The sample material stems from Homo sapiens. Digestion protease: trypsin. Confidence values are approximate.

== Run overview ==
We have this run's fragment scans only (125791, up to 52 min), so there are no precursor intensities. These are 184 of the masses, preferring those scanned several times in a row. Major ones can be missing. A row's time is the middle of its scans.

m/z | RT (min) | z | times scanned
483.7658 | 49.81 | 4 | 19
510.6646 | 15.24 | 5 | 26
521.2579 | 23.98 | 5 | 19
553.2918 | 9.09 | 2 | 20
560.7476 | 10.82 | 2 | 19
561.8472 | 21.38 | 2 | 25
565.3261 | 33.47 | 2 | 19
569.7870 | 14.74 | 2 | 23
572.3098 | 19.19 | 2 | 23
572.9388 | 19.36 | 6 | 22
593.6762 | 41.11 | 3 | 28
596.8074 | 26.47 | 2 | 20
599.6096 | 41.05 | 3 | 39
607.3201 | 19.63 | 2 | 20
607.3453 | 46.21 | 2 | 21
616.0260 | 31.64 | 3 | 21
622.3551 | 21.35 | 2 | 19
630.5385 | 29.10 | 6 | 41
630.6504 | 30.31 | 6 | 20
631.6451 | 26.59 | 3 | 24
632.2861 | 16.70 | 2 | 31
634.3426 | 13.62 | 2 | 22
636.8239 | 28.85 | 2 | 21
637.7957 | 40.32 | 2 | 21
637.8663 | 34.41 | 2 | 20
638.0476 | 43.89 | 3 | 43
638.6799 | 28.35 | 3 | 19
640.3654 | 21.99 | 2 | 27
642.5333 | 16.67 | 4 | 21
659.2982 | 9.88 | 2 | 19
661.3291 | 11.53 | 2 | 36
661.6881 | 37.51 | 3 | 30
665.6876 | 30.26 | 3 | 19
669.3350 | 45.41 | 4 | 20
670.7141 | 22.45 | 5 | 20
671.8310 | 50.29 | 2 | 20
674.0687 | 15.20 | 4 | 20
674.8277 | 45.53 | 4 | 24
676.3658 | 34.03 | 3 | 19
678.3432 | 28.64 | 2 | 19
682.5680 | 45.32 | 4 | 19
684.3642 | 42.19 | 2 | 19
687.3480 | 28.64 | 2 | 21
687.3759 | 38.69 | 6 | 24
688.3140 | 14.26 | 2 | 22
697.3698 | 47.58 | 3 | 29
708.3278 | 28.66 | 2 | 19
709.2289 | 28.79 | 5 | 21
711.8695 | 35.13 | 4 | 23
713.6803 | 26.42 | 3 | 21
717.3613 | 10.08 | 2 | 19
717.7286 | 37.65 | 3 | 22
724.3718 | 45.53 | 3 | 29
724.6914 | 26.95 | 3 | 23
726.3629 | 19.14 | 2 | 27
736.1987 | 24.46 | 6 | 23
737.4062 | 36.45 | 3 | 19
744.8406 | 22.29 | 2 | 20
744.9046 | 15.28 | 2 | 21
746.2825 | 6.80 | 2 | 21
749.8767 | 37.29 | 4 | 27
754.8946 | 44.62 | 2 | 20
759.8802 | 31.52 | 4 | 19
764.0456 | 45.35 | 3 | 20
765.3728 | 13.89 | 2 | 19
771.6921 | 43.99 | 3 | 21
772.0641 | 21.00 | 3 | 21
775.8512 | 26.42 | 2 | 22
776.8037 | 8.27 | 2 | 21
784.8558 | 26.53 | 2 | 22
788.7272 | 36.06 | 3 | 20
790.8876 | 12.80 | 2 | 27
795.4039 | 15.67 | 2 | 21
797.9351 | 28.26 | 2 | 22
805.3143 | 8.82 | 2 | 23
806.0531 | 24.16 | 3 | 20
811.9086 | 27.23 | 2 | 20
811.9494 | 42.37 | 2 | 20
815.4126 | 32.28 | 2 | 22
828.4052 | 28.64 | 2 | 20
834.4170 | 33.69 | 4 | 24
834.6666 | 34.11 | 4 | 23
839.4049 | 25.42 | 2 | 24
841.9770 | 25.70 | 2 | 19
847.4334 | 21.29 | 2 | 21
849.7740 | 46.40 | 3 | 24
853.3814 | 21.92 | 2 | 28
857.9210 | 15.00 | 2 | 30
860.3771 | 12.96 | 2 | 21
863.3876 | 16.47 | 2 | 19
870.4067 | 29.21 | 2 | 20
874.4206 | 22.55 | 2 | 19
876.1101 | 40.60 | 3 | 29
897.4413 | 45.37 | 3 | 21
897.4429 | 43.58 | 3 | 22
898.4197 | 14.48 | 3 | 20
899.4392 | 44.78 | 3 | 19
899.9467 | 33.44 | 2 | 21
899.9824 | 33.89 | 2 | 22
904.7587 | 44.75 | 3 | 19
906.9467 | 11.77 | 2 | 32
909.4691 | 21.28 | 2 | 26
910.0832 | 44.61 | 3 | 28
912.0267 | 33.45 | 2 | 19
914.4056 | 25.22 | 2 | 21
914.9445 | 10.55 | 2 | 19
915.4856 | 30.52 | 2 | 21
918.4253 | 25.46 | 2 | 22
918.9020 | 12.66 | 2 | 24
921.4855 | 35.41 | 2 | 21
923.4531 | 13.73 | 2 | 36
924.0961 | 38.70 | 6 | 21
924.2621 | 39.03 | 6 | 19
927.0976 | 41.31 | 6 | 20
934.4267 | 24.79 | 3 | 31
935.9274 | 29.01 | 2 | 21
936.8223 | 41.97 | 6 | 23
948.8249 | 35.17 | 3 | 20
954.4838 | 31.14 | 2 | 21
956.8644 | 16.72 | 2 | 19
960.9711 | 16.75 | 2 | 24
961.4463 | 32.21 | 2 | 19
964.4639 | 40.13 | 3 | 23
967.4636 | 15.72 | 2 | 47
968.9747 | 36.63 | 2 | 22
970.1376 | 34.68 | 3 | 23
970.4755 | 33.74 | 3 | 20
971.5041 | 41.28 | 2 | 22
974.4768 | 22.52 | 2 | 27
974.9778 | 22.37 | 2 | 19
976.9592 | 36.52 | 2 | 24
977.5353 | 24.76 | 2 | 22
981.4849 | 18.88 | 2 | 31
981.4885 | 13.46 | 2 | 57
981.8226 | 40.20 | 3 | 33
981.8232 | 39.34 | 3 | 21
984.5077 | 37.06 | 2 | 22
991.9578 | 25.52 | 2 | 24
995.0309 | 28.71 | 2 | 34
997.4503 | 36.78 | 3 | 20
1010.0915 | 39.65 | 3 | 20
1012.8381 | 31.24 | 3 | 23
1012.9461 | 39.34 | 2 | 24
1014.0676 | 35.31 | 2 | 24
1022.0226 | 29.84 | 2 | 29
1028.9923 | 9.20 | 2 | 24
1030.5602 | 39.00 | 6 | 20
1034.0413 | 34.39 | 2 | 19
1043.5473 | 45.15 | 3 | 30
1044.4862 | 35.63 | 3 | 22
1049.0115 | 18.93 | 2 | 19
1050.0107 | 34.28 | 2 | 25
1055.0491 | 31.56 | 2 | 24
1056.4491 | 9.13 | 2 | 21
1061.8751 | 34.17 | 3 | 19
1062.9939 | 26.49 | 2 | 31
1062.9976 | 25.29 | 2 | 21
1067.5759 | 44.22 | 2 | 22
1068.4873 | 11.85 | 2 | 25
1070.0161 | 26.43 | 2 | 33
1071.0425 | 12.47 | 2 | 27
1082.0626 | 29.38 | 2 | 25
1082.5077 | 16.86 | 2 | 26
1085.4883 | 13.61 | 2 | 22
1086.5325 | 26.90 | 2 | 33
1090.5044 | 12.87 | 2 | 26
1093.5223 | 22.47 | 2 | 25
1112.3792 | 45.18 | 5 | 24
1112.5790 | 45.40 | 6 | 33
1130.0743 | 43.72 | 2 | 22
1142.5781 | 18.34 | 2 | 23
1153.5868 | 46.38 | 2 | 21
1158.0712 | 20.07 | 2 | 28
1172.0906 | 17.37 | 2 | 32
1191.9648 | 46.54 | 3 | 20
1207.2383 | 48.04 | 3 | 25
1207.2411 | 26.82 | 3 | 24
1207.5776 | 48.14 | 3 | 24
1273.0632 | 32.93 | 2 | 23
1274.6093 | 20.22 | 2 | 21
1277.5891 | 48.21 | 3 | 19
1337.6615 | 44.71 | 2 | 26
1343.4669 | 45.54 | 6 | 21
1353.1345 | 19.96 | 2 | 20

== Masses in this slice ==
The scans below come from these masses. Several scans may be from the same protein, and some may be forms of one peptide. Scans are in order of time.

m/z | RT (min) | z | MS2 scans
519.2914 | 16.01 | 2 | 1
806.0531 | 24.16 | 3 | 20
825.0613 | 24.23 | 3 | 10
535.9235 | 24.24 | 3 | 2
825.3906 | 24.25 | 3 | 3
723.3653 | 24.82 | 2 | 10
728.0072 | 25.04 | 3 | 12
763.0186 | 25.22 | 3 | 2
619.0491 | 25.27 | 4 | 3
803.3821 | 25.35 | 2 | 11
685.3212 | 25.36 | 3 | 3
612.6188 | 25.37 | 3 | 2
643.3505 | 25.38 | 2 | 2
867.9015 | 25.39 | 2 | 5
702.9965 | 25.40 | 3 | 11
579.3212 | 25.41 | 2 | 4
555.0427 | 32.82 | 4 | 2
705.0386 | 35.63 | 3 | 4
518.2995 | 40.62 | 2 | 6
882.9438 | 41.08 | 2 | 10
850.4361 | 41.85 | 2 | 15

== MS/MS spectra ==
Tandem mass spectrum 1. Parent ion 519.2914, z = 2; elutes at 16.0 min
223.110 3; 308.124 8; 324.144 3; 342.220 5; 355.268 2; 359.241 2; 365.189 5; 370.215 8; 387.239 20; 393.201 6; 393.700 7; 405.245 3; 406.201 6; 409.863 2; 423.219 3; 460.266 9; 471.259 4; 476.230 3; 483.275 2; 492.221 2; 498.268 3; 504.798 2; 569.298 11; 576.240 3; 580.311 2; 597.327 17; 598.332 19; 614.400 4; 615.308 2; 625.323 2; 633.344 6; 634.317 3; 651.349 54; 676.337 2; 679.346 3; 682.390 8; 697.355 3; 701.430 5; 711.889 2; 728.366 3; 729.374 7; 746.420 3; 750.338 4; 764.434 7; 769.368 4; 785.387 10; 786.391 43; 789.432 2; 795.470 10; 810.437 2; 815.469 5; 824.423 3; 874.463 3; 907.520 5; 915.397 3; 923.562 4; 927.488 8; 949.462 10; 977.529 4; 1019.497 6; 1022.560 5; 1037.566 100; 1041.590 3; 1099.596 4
Call: not identified

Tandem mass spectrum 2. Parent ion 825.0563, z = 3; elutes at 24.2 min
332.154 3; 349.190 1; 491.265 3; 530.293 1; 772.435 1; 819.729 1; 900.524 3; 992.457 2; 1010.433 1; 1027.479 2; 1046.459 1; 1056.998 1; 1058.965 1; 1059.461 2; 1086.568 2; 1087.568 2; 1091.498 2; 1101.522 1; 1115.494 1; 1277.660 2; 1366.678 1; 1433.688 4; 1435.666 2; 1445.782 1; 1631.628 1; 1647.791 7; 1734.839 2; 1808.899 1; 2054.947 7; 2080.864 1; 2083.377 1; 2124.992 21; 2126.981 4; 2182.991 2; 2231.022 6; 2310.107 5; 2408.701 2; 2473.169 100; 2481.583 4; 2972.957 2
Call: YK(cam)AAFTEC(cam)C(cam)QAADKAAC(cam)LLPK
Confidence: 0.20
Also possible: (cam)-YKAAFTEC(cam)C(cam)QAADKAAC(cam)LLPK (0.20)
These differ only in where the modification sits.
Peak annotations, taking the likeliest candidate: {"332.15": "b2-NH3", "349.19": "b2", "491.27": "b4", "772.44": "y7", "900.52": "y8", "1010.43": "b8-H2O", "1027.48": "y18++", "1058.97": "b18++", "1059.46": "b18++ iso1", "1115.49": "b19++", "2124.99": "y19", "2310.11": "y20", "2473.17": "precursor"}

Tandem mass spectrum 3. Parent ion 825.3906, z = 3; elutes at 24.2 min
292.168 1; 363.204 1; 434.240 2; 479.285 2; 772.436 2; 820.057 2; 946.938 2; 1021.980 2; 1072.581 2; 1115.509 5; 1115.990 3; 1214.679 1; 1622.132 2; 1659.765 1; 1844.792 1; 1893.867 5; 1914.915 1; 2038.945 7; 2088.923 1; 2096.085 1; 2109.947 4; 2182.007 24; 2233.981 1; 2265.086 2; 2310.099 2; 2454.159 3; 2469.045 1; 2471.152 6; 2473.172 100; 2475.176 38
Call: YKAAFTEC(cam)C(cam)QAADK(cm)AAC(cam)LLPK
Confidence: 0.35
Peak annotations: {"292.17": "b2", "363.20": "b3", "434.24": "b4", "772.44": "y7", "1115.99": "b19++", "1844.79": "b16", "1893.87": "y16"}

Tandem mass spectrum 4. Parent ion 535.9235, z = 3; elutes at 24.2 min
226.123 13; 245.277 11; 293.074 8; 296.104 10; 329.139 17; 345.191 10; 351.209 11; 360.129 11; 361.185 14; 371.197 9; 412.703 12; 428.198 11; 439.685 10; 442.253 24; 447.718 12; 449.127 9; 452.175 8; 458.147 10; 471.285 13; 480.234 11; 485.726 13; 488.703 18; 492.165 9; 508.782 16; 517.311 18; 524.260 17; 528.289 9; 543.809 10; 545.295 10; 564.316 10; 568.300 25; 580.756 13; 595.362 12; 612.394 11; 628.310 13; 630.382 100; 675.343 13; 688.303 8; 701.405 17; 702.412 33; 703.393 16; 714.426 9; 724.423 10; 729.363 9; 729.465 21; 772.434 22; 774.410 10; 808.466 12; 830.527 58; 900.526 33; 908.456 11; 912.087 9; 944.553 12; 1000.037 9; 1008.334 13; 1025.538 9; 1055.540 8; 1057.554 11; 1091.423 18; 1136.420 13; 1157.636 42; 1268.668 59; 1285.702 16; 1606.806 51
Call: C(cam)C(cam)QAADKAAC(cam)LLPK
Confidence: 0.99
Peak annotations: {"293.07": "a2", "351.21": "y6++", "442.25": "y8-NH3++", "449.13": "b3", "488.70": "b9++", "543.81": "y10++", "701.41": "y6", "772.43": "y7", "900.53": "y8", "1136.42": "b10", "1157.64": "y11", "1268.67": "y12-NH3", "1285.70": "y12"}

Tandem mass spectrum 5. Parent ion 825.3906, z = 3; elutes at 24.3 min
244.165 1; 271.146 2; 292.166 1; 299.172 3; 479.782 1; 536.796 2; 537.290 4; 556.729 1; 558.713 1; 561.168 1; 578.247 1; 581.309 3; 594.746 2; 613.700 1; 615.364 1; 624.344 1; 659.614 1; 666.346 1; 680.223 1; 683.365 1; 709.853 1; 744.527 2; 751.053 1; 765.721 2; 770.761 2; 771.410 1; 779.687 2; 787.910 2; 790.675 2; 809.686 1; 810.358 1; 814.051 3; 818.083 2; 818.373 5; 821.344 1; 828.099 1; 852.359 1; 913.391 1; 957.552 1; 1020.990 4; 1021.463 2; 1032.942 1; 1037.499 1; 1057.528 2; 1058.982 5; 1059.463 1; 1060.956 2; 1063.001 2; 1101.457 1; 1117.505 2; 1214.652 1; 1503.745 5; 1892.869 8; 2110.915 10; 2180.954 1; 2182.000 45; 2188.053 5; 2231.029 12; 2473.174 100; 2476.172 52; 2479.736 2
Call: YKAAFTEC(cam)C(cam)QAADK(cm)AAC(cam)LLPK
Confidence: 0.35
Peak annotations: {"244.17": "y2", "292.17": "b2", "479.78": "y8++", "537.29": "y9++", "581.31": "b5", "1059.46": "b18++", "1503.75": "y13", "2231.03": "b19"}

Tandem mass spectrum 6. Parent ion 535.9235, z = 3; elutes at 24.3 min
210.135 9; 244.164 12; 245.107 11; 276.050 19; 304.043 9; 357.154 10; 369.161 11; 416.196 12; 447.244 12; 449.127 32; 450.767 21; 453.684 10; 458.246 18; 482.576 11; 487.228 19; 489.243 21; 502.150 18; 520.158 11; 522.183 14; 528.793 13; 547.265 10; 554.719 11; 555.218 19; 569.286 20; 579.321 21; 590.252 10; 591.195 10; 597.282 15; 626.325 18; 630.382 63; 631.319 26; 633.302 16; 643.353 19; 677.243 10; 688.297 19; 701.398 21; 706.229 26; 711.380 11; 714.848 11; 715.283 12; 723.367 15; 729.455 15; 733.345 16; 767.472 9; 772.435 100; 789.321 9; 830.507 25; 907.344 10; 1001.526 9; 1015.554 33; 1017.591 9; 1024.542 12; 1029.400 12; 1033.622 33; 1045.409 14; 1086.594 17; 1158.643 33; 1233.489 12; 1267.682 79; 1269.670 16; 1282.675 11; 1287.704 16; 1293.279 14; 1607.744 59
Same precursor as scan 4 and at about the same time. Shared peaks include that scan's b3, y6 and y7.
Call: C(cam)C(cam)QAADKAAC(cam)LLPK
Confidence: 0.99
Peak annotations: {"244.16": "y2", "416.20": "internal AAC(cam)L", "449.13": "b3", "450.77": "y8++", "482.58": "y13+++", "502.15": "b4-H2O", "520.16": "b4", "579.32": "y11++", "591.20": "b5", "643.35": "y12++", "701.40": "y6", "706.23": "b6", "714.85": "y13-NH3++", "723.37": "y13++", "772.44": "y7", "1015.55": "y9", "1086.59": "y10", "1267.68": "y12-H2O"}

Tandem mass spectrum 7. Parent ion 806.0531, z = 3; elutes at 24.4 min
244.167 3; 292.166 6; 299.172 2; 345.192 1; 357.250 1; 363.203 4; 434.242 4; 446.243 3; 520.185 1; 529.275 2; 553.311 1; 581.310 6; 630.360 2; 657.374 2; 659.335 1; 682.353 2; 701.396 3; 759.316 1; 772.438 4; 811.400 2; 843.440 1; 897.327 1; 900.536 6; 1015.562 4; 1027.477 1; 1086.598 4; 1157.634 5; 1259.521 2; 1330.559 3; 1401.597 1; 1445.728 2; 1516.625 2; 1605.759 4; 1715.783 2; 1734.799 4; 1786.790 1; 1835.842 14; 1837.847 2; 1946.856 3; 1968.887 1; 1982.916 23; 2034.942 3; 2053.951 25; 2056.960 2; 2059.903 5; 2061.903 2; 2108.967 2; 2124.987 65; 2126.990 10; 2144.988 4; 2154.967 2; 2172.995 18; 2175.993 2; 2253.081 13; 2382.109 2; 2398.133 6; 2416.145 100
Compared with scan 4, the neutral mass is about 810.39 Da heavier. The peaks in common include scan 4's y6, y7, y8 and y11. Moved by the same mass: that scan's b3 to 1259.52 (b10 here).
Call: YKAAFTEC(cam)C(cam)QAADKAAC(cam)LLPK
Confidence: 0.99
Peak annotations: {"244.17": "y2", "292.17": "b2", "345.19": "b3-H2O", "357.25": "y3", "363.20": "b3", "434.24": "b4", "553.31": "a5", "581.31": "b5", "630.36": "y5", "682.35": "b6", "701.40": "y6", "772.44": "y7", "811.40": "b7", "900.54": "y8", "1015.56": "y9", "1027.48": "y18++", "1086.60": "y10", "1157.63": "y11", "1259.52": "b10", "1330.56": "b11", "1401.60": "b12", "1445.73": "y13", "1516.63": "b13", "1605.76": "y14", "1734.80": "y15", "1786.79": "b16", "1835.84": "y16", "1982.92": "y17", "2053.95": "y18", "2059.90": "b18", "2124.99": "y19", "2144.99": "a19", "2154.97": "b19-H2O", "2173.00": "b19", "2253.08": "y20", "2416.15": "precursor"}

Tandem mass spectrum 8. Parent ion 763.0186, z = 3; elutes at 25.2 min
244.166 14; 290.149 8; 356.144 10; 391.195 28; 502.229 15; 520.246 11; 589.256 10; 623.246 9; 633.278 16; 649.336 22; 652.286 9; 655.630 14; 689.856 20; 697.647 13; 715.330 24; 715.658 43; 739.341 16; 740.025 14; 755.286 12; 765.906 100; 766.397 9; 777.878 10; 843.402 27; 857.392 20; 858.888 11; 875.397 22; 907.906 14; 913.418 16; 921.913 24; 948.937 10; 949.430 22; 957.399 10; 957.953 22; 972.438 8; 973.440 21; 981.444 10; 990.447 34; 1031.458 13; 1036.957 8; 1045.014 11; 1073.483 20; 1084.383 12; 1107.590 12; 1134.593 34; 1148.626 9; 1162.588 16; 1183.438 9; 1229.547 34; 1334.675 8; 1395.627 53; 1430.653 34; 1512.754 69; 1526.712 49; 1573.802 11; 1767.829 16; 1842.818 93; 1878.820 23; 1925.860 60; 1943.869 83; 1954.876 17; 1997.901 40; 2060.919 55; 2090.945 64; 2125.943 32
Call: no peptide assigned

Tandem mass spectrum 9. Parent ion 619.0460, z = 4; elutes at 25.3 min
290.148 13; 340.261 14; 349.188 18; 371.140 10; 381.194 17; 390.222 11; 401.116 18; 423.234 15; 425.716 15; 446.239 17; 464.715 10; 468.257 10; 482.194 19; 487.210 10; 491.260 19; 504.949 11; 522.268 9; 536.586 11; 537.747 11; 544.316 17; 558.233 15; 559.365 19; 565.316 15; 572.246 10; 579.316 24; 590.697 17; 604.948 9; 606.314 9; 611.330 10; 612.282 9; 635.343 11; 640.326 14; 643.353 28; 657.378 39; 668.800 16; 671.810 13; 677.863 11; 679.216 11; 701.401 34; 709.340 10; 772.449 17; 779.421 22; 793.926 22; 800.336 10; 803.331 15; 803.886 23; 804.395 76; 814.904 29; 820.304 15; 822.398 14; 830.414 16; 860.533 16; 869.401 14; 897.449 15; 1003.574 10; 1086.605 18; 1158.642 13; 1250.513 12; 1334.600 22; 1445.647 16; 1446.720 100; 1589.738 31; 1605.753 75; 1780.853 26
Call: YK(cam)AAFTEC(cam)C(cam)QAADKAAC(cam)LLPK
Confidence: 0.20
Also possible: (cam)-YKAAFTEC(cam)C(cam)QAADKAAC(cam)LLPK (0.15)
These differ only in where the modification sits.
Peak annotations, taking the likeliest candidate: {"290.15": "internal AAF", "349.19": "b2", "425.72": "b7-H2O++", "491.26": "b4", "579.32": "y11++", "643.35": "y12++", "701.40": "y6", "772.45": "y7", "1086.61": "y10", "1605.75": "y14"}

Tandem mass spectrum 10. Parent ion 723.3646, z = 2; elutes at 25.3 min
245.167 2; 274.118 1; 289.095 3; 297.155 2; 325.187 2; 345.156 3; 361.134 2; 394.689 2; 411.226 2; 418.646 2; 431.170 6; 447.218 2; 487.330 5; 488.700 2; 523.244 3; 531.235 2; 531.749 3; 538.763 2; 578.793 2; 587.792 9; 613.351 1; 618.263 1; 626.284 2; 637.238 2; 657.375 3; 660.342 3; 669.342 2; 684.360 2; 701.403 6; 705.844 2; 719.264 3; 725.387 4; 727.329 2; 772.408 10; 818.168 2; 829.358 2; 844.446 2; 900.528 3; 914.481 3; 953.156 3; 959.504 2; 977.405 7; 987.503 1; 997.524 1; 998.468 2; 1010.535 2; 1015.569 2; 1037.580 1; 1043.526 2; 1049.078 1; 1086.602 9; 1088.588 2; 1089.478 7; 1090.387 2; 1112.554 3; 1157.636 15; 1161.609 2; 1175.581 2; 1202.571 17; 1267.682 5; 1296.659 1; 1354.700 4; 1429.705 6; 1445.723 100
Relative to scan 4, the neutral mass is about 160.03 Da lighter. The peaks in common include that scan's y6, y8 and y11. Moved by the same mass: scan 4's b3 to 289.10 (b2 here).
Call: C(cam)QAADKAAC(cam)LLPK
Confidence: 0.99
Peak annotations: {"289.10": "b2", "345.16": "internal AC(cam)L", "431.17": "b4", "488.70": "b9++", "701.40": "y6", "727.33": "b7-H2O", "900.53": "y8", "1015.57": "y9", "1086.60": "y10", "1089.48": "b10", "1157.64": "y11", "1202.57": "b11", "1267.68": "y12-H2O", "1445.72": "precursor"}

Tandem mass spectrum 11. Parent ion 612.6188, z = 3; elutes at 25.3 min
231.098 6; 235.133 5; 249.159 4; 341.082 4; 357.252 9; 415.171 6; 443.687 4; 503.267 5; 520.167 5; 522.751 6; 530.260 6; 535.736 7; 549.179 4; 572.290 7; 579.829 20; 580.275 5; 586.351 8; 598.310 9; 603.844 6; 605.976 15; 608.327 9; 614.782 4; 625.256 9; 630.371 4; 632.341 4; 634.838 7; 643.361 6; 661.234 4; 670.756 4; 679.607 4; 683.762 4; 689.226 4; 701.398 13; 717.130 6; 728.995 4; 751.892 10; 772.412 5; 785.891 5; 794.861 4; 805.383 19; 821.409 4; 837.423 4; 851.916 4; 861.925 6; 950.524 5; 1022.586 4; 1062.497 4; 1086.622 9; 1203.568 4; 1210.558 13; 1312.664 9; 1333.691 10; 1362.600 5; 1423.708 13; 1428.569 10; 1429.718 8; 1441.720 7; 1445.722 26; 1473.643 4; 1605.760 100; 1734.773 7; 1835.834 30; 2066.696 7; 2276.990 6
Relative to scan 7, this peptide measures about 580.30 Da lighter. The peaks in common include that scan's y3, y5, y6, y13, y14 and y15. Moved by the same mass: scan 7's b7 to 231.10 (b2 here).
Call: TEC(cam)C(cam)QAADKAAC(cam)LLPK
Confidence: 0.99
Peak annotations: {"231.10": "b2", "357.25": "y3", "520.17": "internal C(cam)C(cam)QA", "630.37": "y5", "634.84": "y12-NH3++", "643.36": "y12++", "683.76": "b12++", "701.40": "y6", "794.86": "y14-NH3++", "1445.72": "y13", "1605.76": "y14", "1734.77": "y15"}

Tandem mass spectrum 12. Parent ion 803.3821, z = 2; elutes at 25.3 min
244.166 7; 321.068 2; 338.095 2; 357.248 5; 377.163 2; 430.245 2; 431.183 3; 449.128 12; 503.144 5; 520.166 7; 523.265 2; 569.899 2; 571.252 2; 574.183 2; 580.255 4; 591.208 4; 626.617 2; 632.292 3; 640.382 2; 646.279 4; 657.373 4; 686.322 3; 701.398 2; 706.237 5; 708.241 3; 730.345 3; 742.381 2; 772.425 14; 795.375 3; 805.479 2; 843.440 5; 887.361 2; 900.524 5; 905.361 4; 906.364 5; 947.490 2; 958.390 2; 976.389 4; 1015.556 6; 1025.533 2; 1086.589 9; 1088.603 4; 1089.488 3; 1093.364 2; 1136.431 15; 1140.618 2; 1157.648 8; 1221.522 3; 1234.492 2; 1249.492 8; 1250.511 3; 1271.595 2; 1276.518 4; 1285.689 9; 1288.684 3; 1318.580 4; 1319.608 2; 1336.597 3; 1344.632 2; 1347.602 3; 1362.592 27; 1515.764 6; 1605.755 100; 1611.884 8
The same neutral mass as scan 4, at another charge. The peaks in common include scan 4's b3, b10, y6, y7, y8, y11 and y12.
Call: C(cam)C(cam)QAADKAAC(cam)LLPK
Confidence: 0.99
Peak annotations: {"244.17": "y2", "321.07": "b2", "357.25": "y3", "449.13": "b3", "503.14": "b4-NH3", "520.17": "b4", "574.18": "b5-NH3", "591.21": "b5", "701.40": "y6", "706.24": "b6", "772.43": "y7", "887.36": "b8-H2O", "900.52": "y8", "905.36": "b8", "958.39": "b9-H2O", "976.39": "b9", "1015.56": "y9", "1086.59": "y10", "1136.43": "b10", "1140.62": "y11-NH3", "1157.65": "y11", "1249.49": "b11", "1285.69": "y12", "1362.59": "b12", "1605.76": "precursor"}

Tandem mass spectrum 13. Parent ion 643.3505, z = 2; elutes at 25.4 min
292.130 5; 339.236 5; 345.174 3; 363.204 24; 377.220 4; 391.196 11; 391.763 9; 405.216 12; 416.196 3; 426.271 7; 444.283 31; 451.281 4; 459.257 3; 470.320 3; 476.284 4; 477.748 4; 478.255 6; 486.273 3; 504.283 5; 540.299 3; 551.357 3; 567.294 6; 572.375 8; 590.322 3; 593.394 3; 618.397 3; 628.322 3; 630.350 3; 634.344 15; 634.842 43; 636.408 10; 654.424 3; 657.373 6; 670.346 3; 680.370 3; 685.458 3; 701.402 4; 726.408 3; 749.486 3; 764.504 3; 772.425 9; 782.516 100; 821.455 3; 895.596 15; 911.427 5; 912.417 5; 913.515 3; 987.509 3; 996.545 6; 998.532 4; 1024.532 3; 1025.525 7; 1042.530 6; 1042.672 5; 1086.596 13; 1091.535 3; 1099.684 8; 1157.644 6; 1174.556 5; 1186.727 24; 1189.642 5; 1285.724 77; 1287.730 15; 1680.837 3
Against scan 10, this peptide measures about 160.03 Da lighter. Shared peaks include scan 10's y6, y10 and y11. Moved by the same mass: that scan's b11 to 1042.53 (b10 here).
Call: QAADKAAC(cam)LLPK
Confidence: 0.80
Peak annotations: {"339.24": "y3-H2O", "416.20": "internal AAC(cam)L", "567.29": "b6-H2O", "634.34": "precursor-H2O++", "634.84": "precursor-NH3++", "701.40": "y6", "772.43": "y7", "911.43": "b9-H2O", "912.42": "b9-NH3", "998.53": "y9-NH3", "1024.53": "b10-H2O", "1025.53": "b10-NH3", "1042.53": "b10", "1086.60": "y10", "1157.64": "y11"}

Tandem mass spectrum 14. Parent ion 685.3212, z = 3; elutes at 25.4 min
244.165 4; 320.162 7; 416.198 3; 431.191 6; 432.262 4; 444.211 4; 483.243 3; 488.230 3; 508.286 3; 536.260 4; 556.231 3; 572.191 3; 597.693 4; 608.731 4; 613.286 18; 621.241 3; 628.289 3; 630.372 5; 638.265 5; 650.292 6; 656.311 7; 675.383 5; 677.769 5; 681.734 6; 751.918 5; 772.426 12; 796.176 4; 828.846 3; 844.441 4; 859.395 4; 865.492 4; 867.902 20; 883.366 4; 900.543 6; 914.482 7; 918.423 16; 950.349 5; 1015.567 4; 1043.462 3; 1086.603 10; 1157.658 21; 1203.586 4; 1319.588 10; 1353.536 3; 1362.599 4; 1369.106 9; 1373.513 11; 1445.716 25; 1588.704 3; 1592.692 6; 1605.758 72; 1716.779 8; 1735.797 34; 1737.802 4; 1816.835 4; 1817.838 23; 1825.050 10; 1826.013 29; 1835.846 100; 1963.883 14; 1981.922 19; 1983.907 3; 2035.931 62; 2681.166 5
Against scan 11, the neutral mass is about 218.11 Da heavier. Shared peaks include scan 11's y5, y13 and y14.
Call: AFTEC(cam)C(cam)QAADKAAC(cam)LLPK
Confidence: 0.99
Peak annotations: {"244.17": "y2", "320.16": "b3", "416.20": "internal AAC(cam)L", "431.19": "b4-H2O", "508.29": "y9++", "630.37": "y5", "772.43": "y7", "859.40": "y15-NH3++", "867.90": "y15++", "900.54": "y8", "918.42": "y16++", "950.35": "b8-H2O", "1015.57": "y9", "1086.60": "y10", "1353.54": "b12", "1445.72": "y13", "1588.70": "y14-NH3", "1605.76": "y14", "1716.78": "y15-H2O", "1817.84": "y16-H2O", "1835.85": "y16"}

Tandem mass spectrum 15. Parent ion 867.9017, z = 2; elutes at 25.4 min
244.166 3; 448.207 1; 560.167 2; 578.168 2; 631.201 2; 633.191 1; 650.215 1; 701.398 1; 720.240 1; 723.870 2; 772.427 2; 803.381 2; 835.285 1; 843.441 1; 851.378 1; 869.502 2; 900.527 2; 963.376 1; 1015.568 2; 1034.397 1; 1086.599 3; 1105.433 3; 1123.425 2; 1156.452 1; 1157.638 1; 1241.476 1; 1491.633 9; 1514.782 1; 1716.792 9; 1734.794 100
Relative to scan 12, the neutral mass is about 129.04 Da heavier. Recurring here: that scan's y2, y6, y7, y8, y9, y10 and y11. Shifted by that mass: that scan's b3 to 578.17 (b4 here), b5 to 720.24 (b6 here), b6 to 835.29 (b7 here), b8 to 1034.40 (b9 here), b9 to 1105.43 (b10 here).
Call: EC(cam)C(cam)QAADKAAC(cam)LLPK
Confidence: 0.99
Peak annotations: {"244.17": "y2", "560.17": "b4-H2O", "578.17": "b4", "631.20": "b5-H2O", "701.40": "y6", "720.24": "b6", "772.43": "y7", "803.38": "y14++", "835.29": "b7", "900.53": "y8", "963.38": "b8", "1015.57": "y9", "1034.40": "b9", "1086.60": "y10", "1105.43": "b10", "1157.64": "y11", "1491.63": "b13", "1734.79": "precursor"}

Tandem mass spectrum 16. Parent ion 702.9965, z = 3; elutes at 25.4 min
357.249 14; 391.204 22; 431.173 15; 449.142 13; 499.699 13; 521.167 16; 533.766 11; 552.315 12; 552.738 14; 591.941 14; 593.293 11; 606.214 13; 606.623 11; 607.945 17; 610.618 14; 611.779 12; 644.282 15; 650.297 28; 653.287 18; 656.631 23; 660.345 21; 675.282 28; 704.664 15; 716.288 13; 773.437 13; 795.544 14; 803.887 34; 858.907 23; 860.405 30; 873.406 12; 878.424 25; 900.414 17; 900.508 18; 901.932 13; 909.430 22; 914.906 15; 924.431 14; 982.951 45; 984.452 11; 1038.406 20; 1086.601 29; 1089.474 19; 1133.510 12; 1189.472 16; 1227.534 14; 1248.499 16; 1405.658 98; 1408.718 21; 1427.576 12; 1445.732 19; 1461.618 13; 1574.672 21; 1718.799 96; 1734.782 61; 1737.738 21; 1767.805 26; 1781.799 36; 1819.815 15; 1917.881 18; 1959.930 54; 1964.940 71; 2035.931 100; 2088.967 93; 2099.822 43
Call: AAFTE(-h2o)C(cam)C(cam)QAADKAAC(cam)LLPK
Confidence: 0.35
Peak annotations: {"357.25": "y3", "391.20": "b4", "431.17": "internal C(cam)QAA", "606.62": "y16+++", "858.91": "y15++", "900.41": "y16-H2O++", "909.43": "y16++", "982.95": "y17++", "1086.60": "y10", "1445.73": "y13", "1964.94": "y17", "2035.93": "y18"}

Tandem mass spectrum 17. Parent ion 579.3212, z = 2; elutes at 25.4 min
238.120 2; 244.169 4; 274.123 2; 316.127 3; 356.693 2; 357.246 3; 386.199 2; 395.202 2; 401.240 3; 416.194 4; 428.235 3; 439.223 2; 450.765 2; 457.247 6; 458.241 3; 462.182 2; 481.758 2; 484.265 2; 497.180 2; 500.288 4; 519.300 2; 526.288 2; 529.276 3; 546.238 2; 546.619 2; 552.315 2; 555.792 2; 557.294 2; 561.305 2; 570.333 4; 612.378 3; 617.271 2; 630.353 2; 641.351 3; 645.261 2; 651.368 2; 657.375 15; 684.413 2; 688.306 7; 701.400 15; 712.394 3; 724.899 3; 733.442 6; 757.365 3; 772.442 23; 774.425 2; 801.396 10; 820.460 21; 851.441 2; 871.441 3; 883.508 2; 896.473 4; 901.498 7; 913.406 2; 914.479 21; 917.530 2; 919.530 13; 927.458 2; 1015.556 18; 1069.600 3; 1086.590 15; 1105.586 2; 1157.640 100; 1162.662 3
Compared with scan 10, this peptide measures about 288.09 Da lighter. The peaks in common include scan 10's y6, y9 and y10. Moved by the same mass: scan 10's b10 to 801.40 (b8 here), b11 to 914.48 (b9 here).
Call: AADKAAC(cam)LLPK
Confidence: 0.99
Peak annotations: {"244.17": "y2", "357.25": "y3", "386.20": "b4", "416.19": "internal AAC(cam)L", "439.22": "b5-H2O", "450.77": "y8++", "457.25": "b5", "458.24": "internal AC(cam)LL", "630.35": "y5", "688.31": "b7", "701.40": "y6", "772.44": "y7", "801.40": "b8", "883.51": "y8-NH3", "896.47": "b9-H2O", "914.48": "b9", "1015.56": "y9", "1086.59": "y10"}

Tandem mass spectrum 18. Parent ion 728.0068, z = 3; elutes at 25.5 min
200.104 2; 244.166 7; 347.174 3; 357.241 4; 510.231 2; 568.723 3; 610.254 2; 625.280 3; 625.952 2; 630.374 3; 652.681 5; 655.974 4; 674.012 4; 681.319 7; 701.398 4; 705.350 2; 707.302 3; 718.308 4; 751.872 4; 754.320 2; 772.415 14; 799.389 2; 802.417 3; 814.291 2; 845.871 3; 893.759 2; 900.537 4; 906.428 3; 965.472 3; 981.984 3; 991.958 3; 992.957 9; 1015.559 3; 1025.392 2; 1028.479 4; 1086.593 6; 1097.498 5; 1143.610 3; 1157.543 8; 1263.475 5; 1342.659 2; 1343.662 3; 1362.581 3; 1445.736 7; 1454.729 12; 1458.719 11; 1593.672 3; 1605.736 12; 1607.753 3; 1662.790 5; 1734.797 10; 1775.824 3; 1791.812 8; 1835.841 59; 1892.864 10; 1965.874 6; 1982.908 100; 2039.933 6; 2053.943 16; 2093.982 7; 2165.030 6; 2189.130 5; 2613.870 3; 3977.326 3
Compared with scan 14, the neutral mass is about 128.06 Da heavier. Recurring here: scan 14's y2, y5, y8, y9, y10, y13, y14 and y16.
Call: (cam)-AAFTEC(cam)C(cam)QAADKAAC(cam)LLPK
Confidence: 0.80
Peak annotations: {"200.10": "b2", "244.17": "y2", "347.17": "b3", "630.37": "y5", "701.40": "y6", "900.54": "y8", "991.96": "y17++", "1015.56": "y9", "1025.39": "b8", "1086.59": "y10", "1445.74": "y13", "1605.74": "y14", "1734.80": "y15", "1835.84": "y16", "1965.87": "y17-NH3", "1982.91": "y17", "2053.94": "y18"}

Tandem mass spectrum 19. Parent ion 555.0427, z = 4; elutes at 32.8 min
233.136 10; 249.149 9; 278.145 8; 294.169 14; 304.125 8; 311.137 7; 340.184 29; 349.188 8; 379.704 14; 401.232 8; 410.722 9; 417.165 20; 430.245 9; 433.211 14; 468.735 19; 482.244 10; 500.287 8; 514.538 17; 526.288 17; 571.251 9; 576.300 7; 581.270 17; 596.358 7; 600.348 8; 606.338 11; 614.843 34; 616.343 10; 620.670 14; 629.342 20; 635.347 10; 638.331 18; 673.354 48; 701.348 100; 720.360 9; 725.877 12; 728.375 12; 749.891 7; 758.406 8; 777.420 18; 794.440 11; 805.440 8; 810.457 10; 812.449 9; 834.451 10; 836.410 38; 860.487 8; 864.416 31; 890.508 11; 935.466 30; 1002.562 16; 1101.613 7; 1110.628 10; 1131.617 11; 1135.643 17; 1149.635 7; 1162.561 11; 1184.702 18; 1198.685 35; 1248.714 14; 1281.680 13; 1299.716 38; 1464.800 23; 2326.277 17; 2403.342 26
Call: RHPYFYAPELLFFAK(hex)R
Confidence: 0.25
Peak annotations: {"233.14": "y2++", "294.17": "b2", "581.27": "b9++", "673.35": "a5", "701.35": "b5", "749.89": "y11-H2O++", "864.42": "b6", "935.47": "b7"}

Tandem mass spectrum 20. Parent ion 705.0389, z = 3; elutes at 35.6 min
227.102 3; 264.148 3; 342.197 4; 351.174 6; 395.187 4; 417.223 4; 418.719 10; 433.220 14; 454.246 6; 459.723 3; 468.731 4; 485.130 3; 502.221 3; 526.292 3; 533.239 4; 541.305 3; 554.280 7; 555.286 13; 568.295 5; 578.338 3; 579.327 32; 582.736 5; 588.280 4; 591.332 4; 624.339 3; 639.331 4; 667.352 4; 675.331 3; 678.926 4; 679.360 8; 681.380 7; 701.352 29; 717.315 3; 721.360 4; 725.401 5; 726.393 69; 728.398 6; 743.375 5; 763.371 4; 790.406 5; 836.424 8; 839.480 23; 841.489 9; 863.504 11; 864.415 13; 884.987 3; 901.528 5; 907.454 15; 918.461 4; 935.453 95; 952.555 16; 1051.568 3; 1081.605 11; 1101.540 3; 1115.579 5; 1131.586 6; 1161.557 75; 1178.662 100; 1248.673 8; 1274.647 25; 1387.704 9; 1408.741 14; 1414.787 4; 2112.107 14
Call: RHPYFYAPELLFFAK(cm)R
Confidence: 0.70
Peak annotations: {"227.10": "internal PE", "351.17": "b5++", "459.72": "b7-NH3++", "526.29": "a4", "541.31": "y8++", "554.28": "b4", "579.33": "y4", "701.35": "b5", "726.39": "y5", "836.42": "a6", "839.48": "y6", "864.42": "b6", "907.45": "a7", "935.45": "b7", "952.56": "y7", "1081.61": "y8", "1161.56": "b9", "1178.66": "y9", "1274.65": "b10", "1387.70": "b11"}

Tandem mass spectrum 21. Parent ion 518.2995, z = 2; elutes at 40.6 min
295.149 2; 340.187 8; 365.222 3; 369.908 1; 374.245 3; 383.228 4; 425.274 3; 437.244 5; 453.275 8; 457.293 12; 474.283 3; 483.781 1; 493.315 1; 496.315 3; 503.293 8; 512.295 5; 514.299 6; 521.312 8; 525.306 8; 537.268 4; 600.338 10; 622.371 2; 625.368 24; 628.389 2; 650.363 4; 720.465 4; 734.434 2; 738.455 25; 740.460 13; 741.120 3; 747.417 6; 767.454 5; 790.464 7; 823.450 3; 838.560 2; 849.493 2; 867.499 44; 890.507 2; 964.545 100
Call: APELLFFAK
Confidence: 0.99
Peak annotations: {"340.19": "internal PEL", "365.22": "y3", "374.25": "internal LLF", "512.30": "y4", "521.31": "internal LLFF", "600.34": "internal PELLF", "625.37": "y5", "738.46": "y6", "849.49": "y7-H2O", "867.50": "y7", "964.55": "y8"}

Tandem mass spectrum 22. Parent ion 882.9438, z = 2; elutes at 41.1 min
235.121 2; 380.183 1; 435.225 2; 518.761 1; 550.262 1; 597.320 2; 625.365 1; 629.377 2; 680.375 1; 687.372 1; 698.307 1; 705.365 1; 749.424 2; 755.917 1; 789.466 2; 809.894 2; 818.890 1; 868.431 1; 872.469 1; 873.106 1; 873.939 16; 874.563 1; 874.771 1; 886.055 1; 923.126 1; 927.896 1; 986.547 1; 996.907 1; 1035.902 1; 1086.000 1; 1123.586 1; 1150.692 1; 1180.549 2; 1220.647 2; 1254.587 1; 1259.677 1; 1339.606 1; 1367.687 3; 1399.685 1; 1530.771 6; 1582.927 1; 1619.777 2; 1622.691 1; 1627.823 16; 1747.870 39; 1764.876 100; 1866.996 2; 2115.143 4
Call: HPYFYAPELLFFAK, carrying a sodium ion in place of a proton (+21.982 Da) at an undetermined site
Confidence: 0.90
Peak annotations: {"235.12": "b2", "625.37": "y5", "809.89": "b13++", "872.47": "y7-NH3", "873.94": "precursor-H2O++", "986.55": "y8", "1220.65": "y10", "1367.69": "y11", "1530.77": "y12", "1627.82": "y13", "1764.88": "precursor"}

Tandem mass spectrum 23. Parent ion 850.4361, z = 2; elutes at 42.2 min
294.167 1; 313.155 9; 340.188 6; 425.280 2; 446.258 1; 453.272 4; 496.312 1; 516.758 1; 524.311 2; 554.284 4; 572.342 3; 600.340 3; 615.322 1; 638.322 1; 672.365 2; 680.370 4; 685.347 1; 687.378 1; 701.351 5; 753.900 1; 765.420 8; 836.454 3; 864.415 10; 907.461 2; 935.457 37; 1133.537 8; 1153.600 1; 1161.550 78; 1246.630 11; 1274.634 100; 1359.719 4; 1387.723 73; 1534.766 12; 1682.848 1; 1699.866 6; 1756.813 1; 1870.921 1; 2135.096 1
Call: RHPYFYAPELLFF
Confidence: 0.99
Peak annotations: {"294.17": "b2", "313.16": "y2", "340.19": "internal PEL", "453.27": "internal PELL", "516.76": "b8++", "554.28": "b4", "600.34": "internal PELLF", "685.35": "b11-H2O++", "701.35": "b5", "765.42": "y6", "836.45": "y7", "864.42": "b6", "907.46": "a7", "935.46": "b7", "1161.55": "b9", "1246.63": "a10", "1274.63": "b10", "1359.72": "a11", "1387.72": "b11", "1534.77": "b12", "1699.87": "precursor"}

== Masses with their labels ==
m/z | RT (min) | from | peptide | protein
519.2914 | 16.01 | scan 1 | not assigned | -
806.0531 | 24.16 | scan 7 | YKAAFTEC(cam)C(cam)QAADKAAC(cam)LLPK | ALB
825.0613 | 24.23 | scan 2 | YK(cam)AAFTEC(cam)C(cam)QAADKAAC(cam)LLPK (only a guess) | ALB, if the peptide is right
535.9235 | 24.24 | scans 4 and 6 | C(cam)C(cam)QAADKAAC(cam)LLPK | ALB
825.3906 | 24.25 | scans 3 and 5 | YKAAFTEC(cam)C(cam)QAADK(cm)AAC(cam)LLPK (only a guess) | ALB, if the peptide is right
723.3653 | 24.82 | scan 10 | C(cam)QAADKAAC(cam)LLPK | ALB
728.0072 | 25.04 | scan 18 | (cam)-AAFTEC(cam)C(cam)QAADKAAC(cam)LLPK (uncertain) | ALB, if the peptide is right
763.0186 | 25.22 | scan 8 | not assigned | -
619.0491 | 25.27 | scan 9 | YK(cam)AAFTEC(cam)C(cam)QAADKAAC(cam)LLPK (only a guess) | ALB, if the peptide is right
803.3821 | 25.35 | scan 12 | C(cam)C(cam)QAADKAAC(cam)LLPK | ALB
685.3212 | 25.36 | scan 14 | AFTEC(cam)C(cam)QAADKAAC(cam)LLPK | ALB
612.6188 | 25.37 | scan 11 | TEC(cam)C(cam)QAADKAAC(cam)LLPK | ALB
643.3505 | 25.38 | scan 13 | QAADKAAC(cam)LLPK (uncertain) | ALB, if the peptide is right
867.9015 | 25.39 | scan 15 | EC(cam)C(cam)QAADKAAC(cam)LLPK | ALB
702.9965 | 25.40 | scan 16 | AAFTE(-h2o)C(cam)C(cam)QAADKAAC(cam)LLPK (only a guess) | ALB, if the peptide is right
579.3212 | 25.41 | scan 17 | AADKAAC(cam)LLPK | ALB
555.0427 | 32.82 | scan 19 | RHPYFYAPELLFFAK(hex)R (only a guess) | ALB, if the peptide is right
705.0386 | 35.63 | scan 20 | RHPYFYAPELLFFAK(cm)R (uncertain) | ALB, if the peptide is right
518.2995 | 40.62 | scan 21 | APELLFFAK | ALB
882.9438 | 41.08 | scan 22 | HPYFYAPELLFFAK and a sodium ion in place of a proton (+21.982 Da), position not fixed by the fragments | ALB
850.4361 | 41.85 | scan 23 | RHPYFYAPELLFF | ALB

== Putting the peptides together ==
- Scans 4, 6, 7, 10, 11, 12, 14, 15, 17, 21, 22 and 23: 10 peptides of Albumin (ALB, P02768). These scans cover residues 169-183 and 185-205 of its 609 residues. Scans 2, 3, 5, 9, 13, 16, 18, 19 and 20 may belong here too.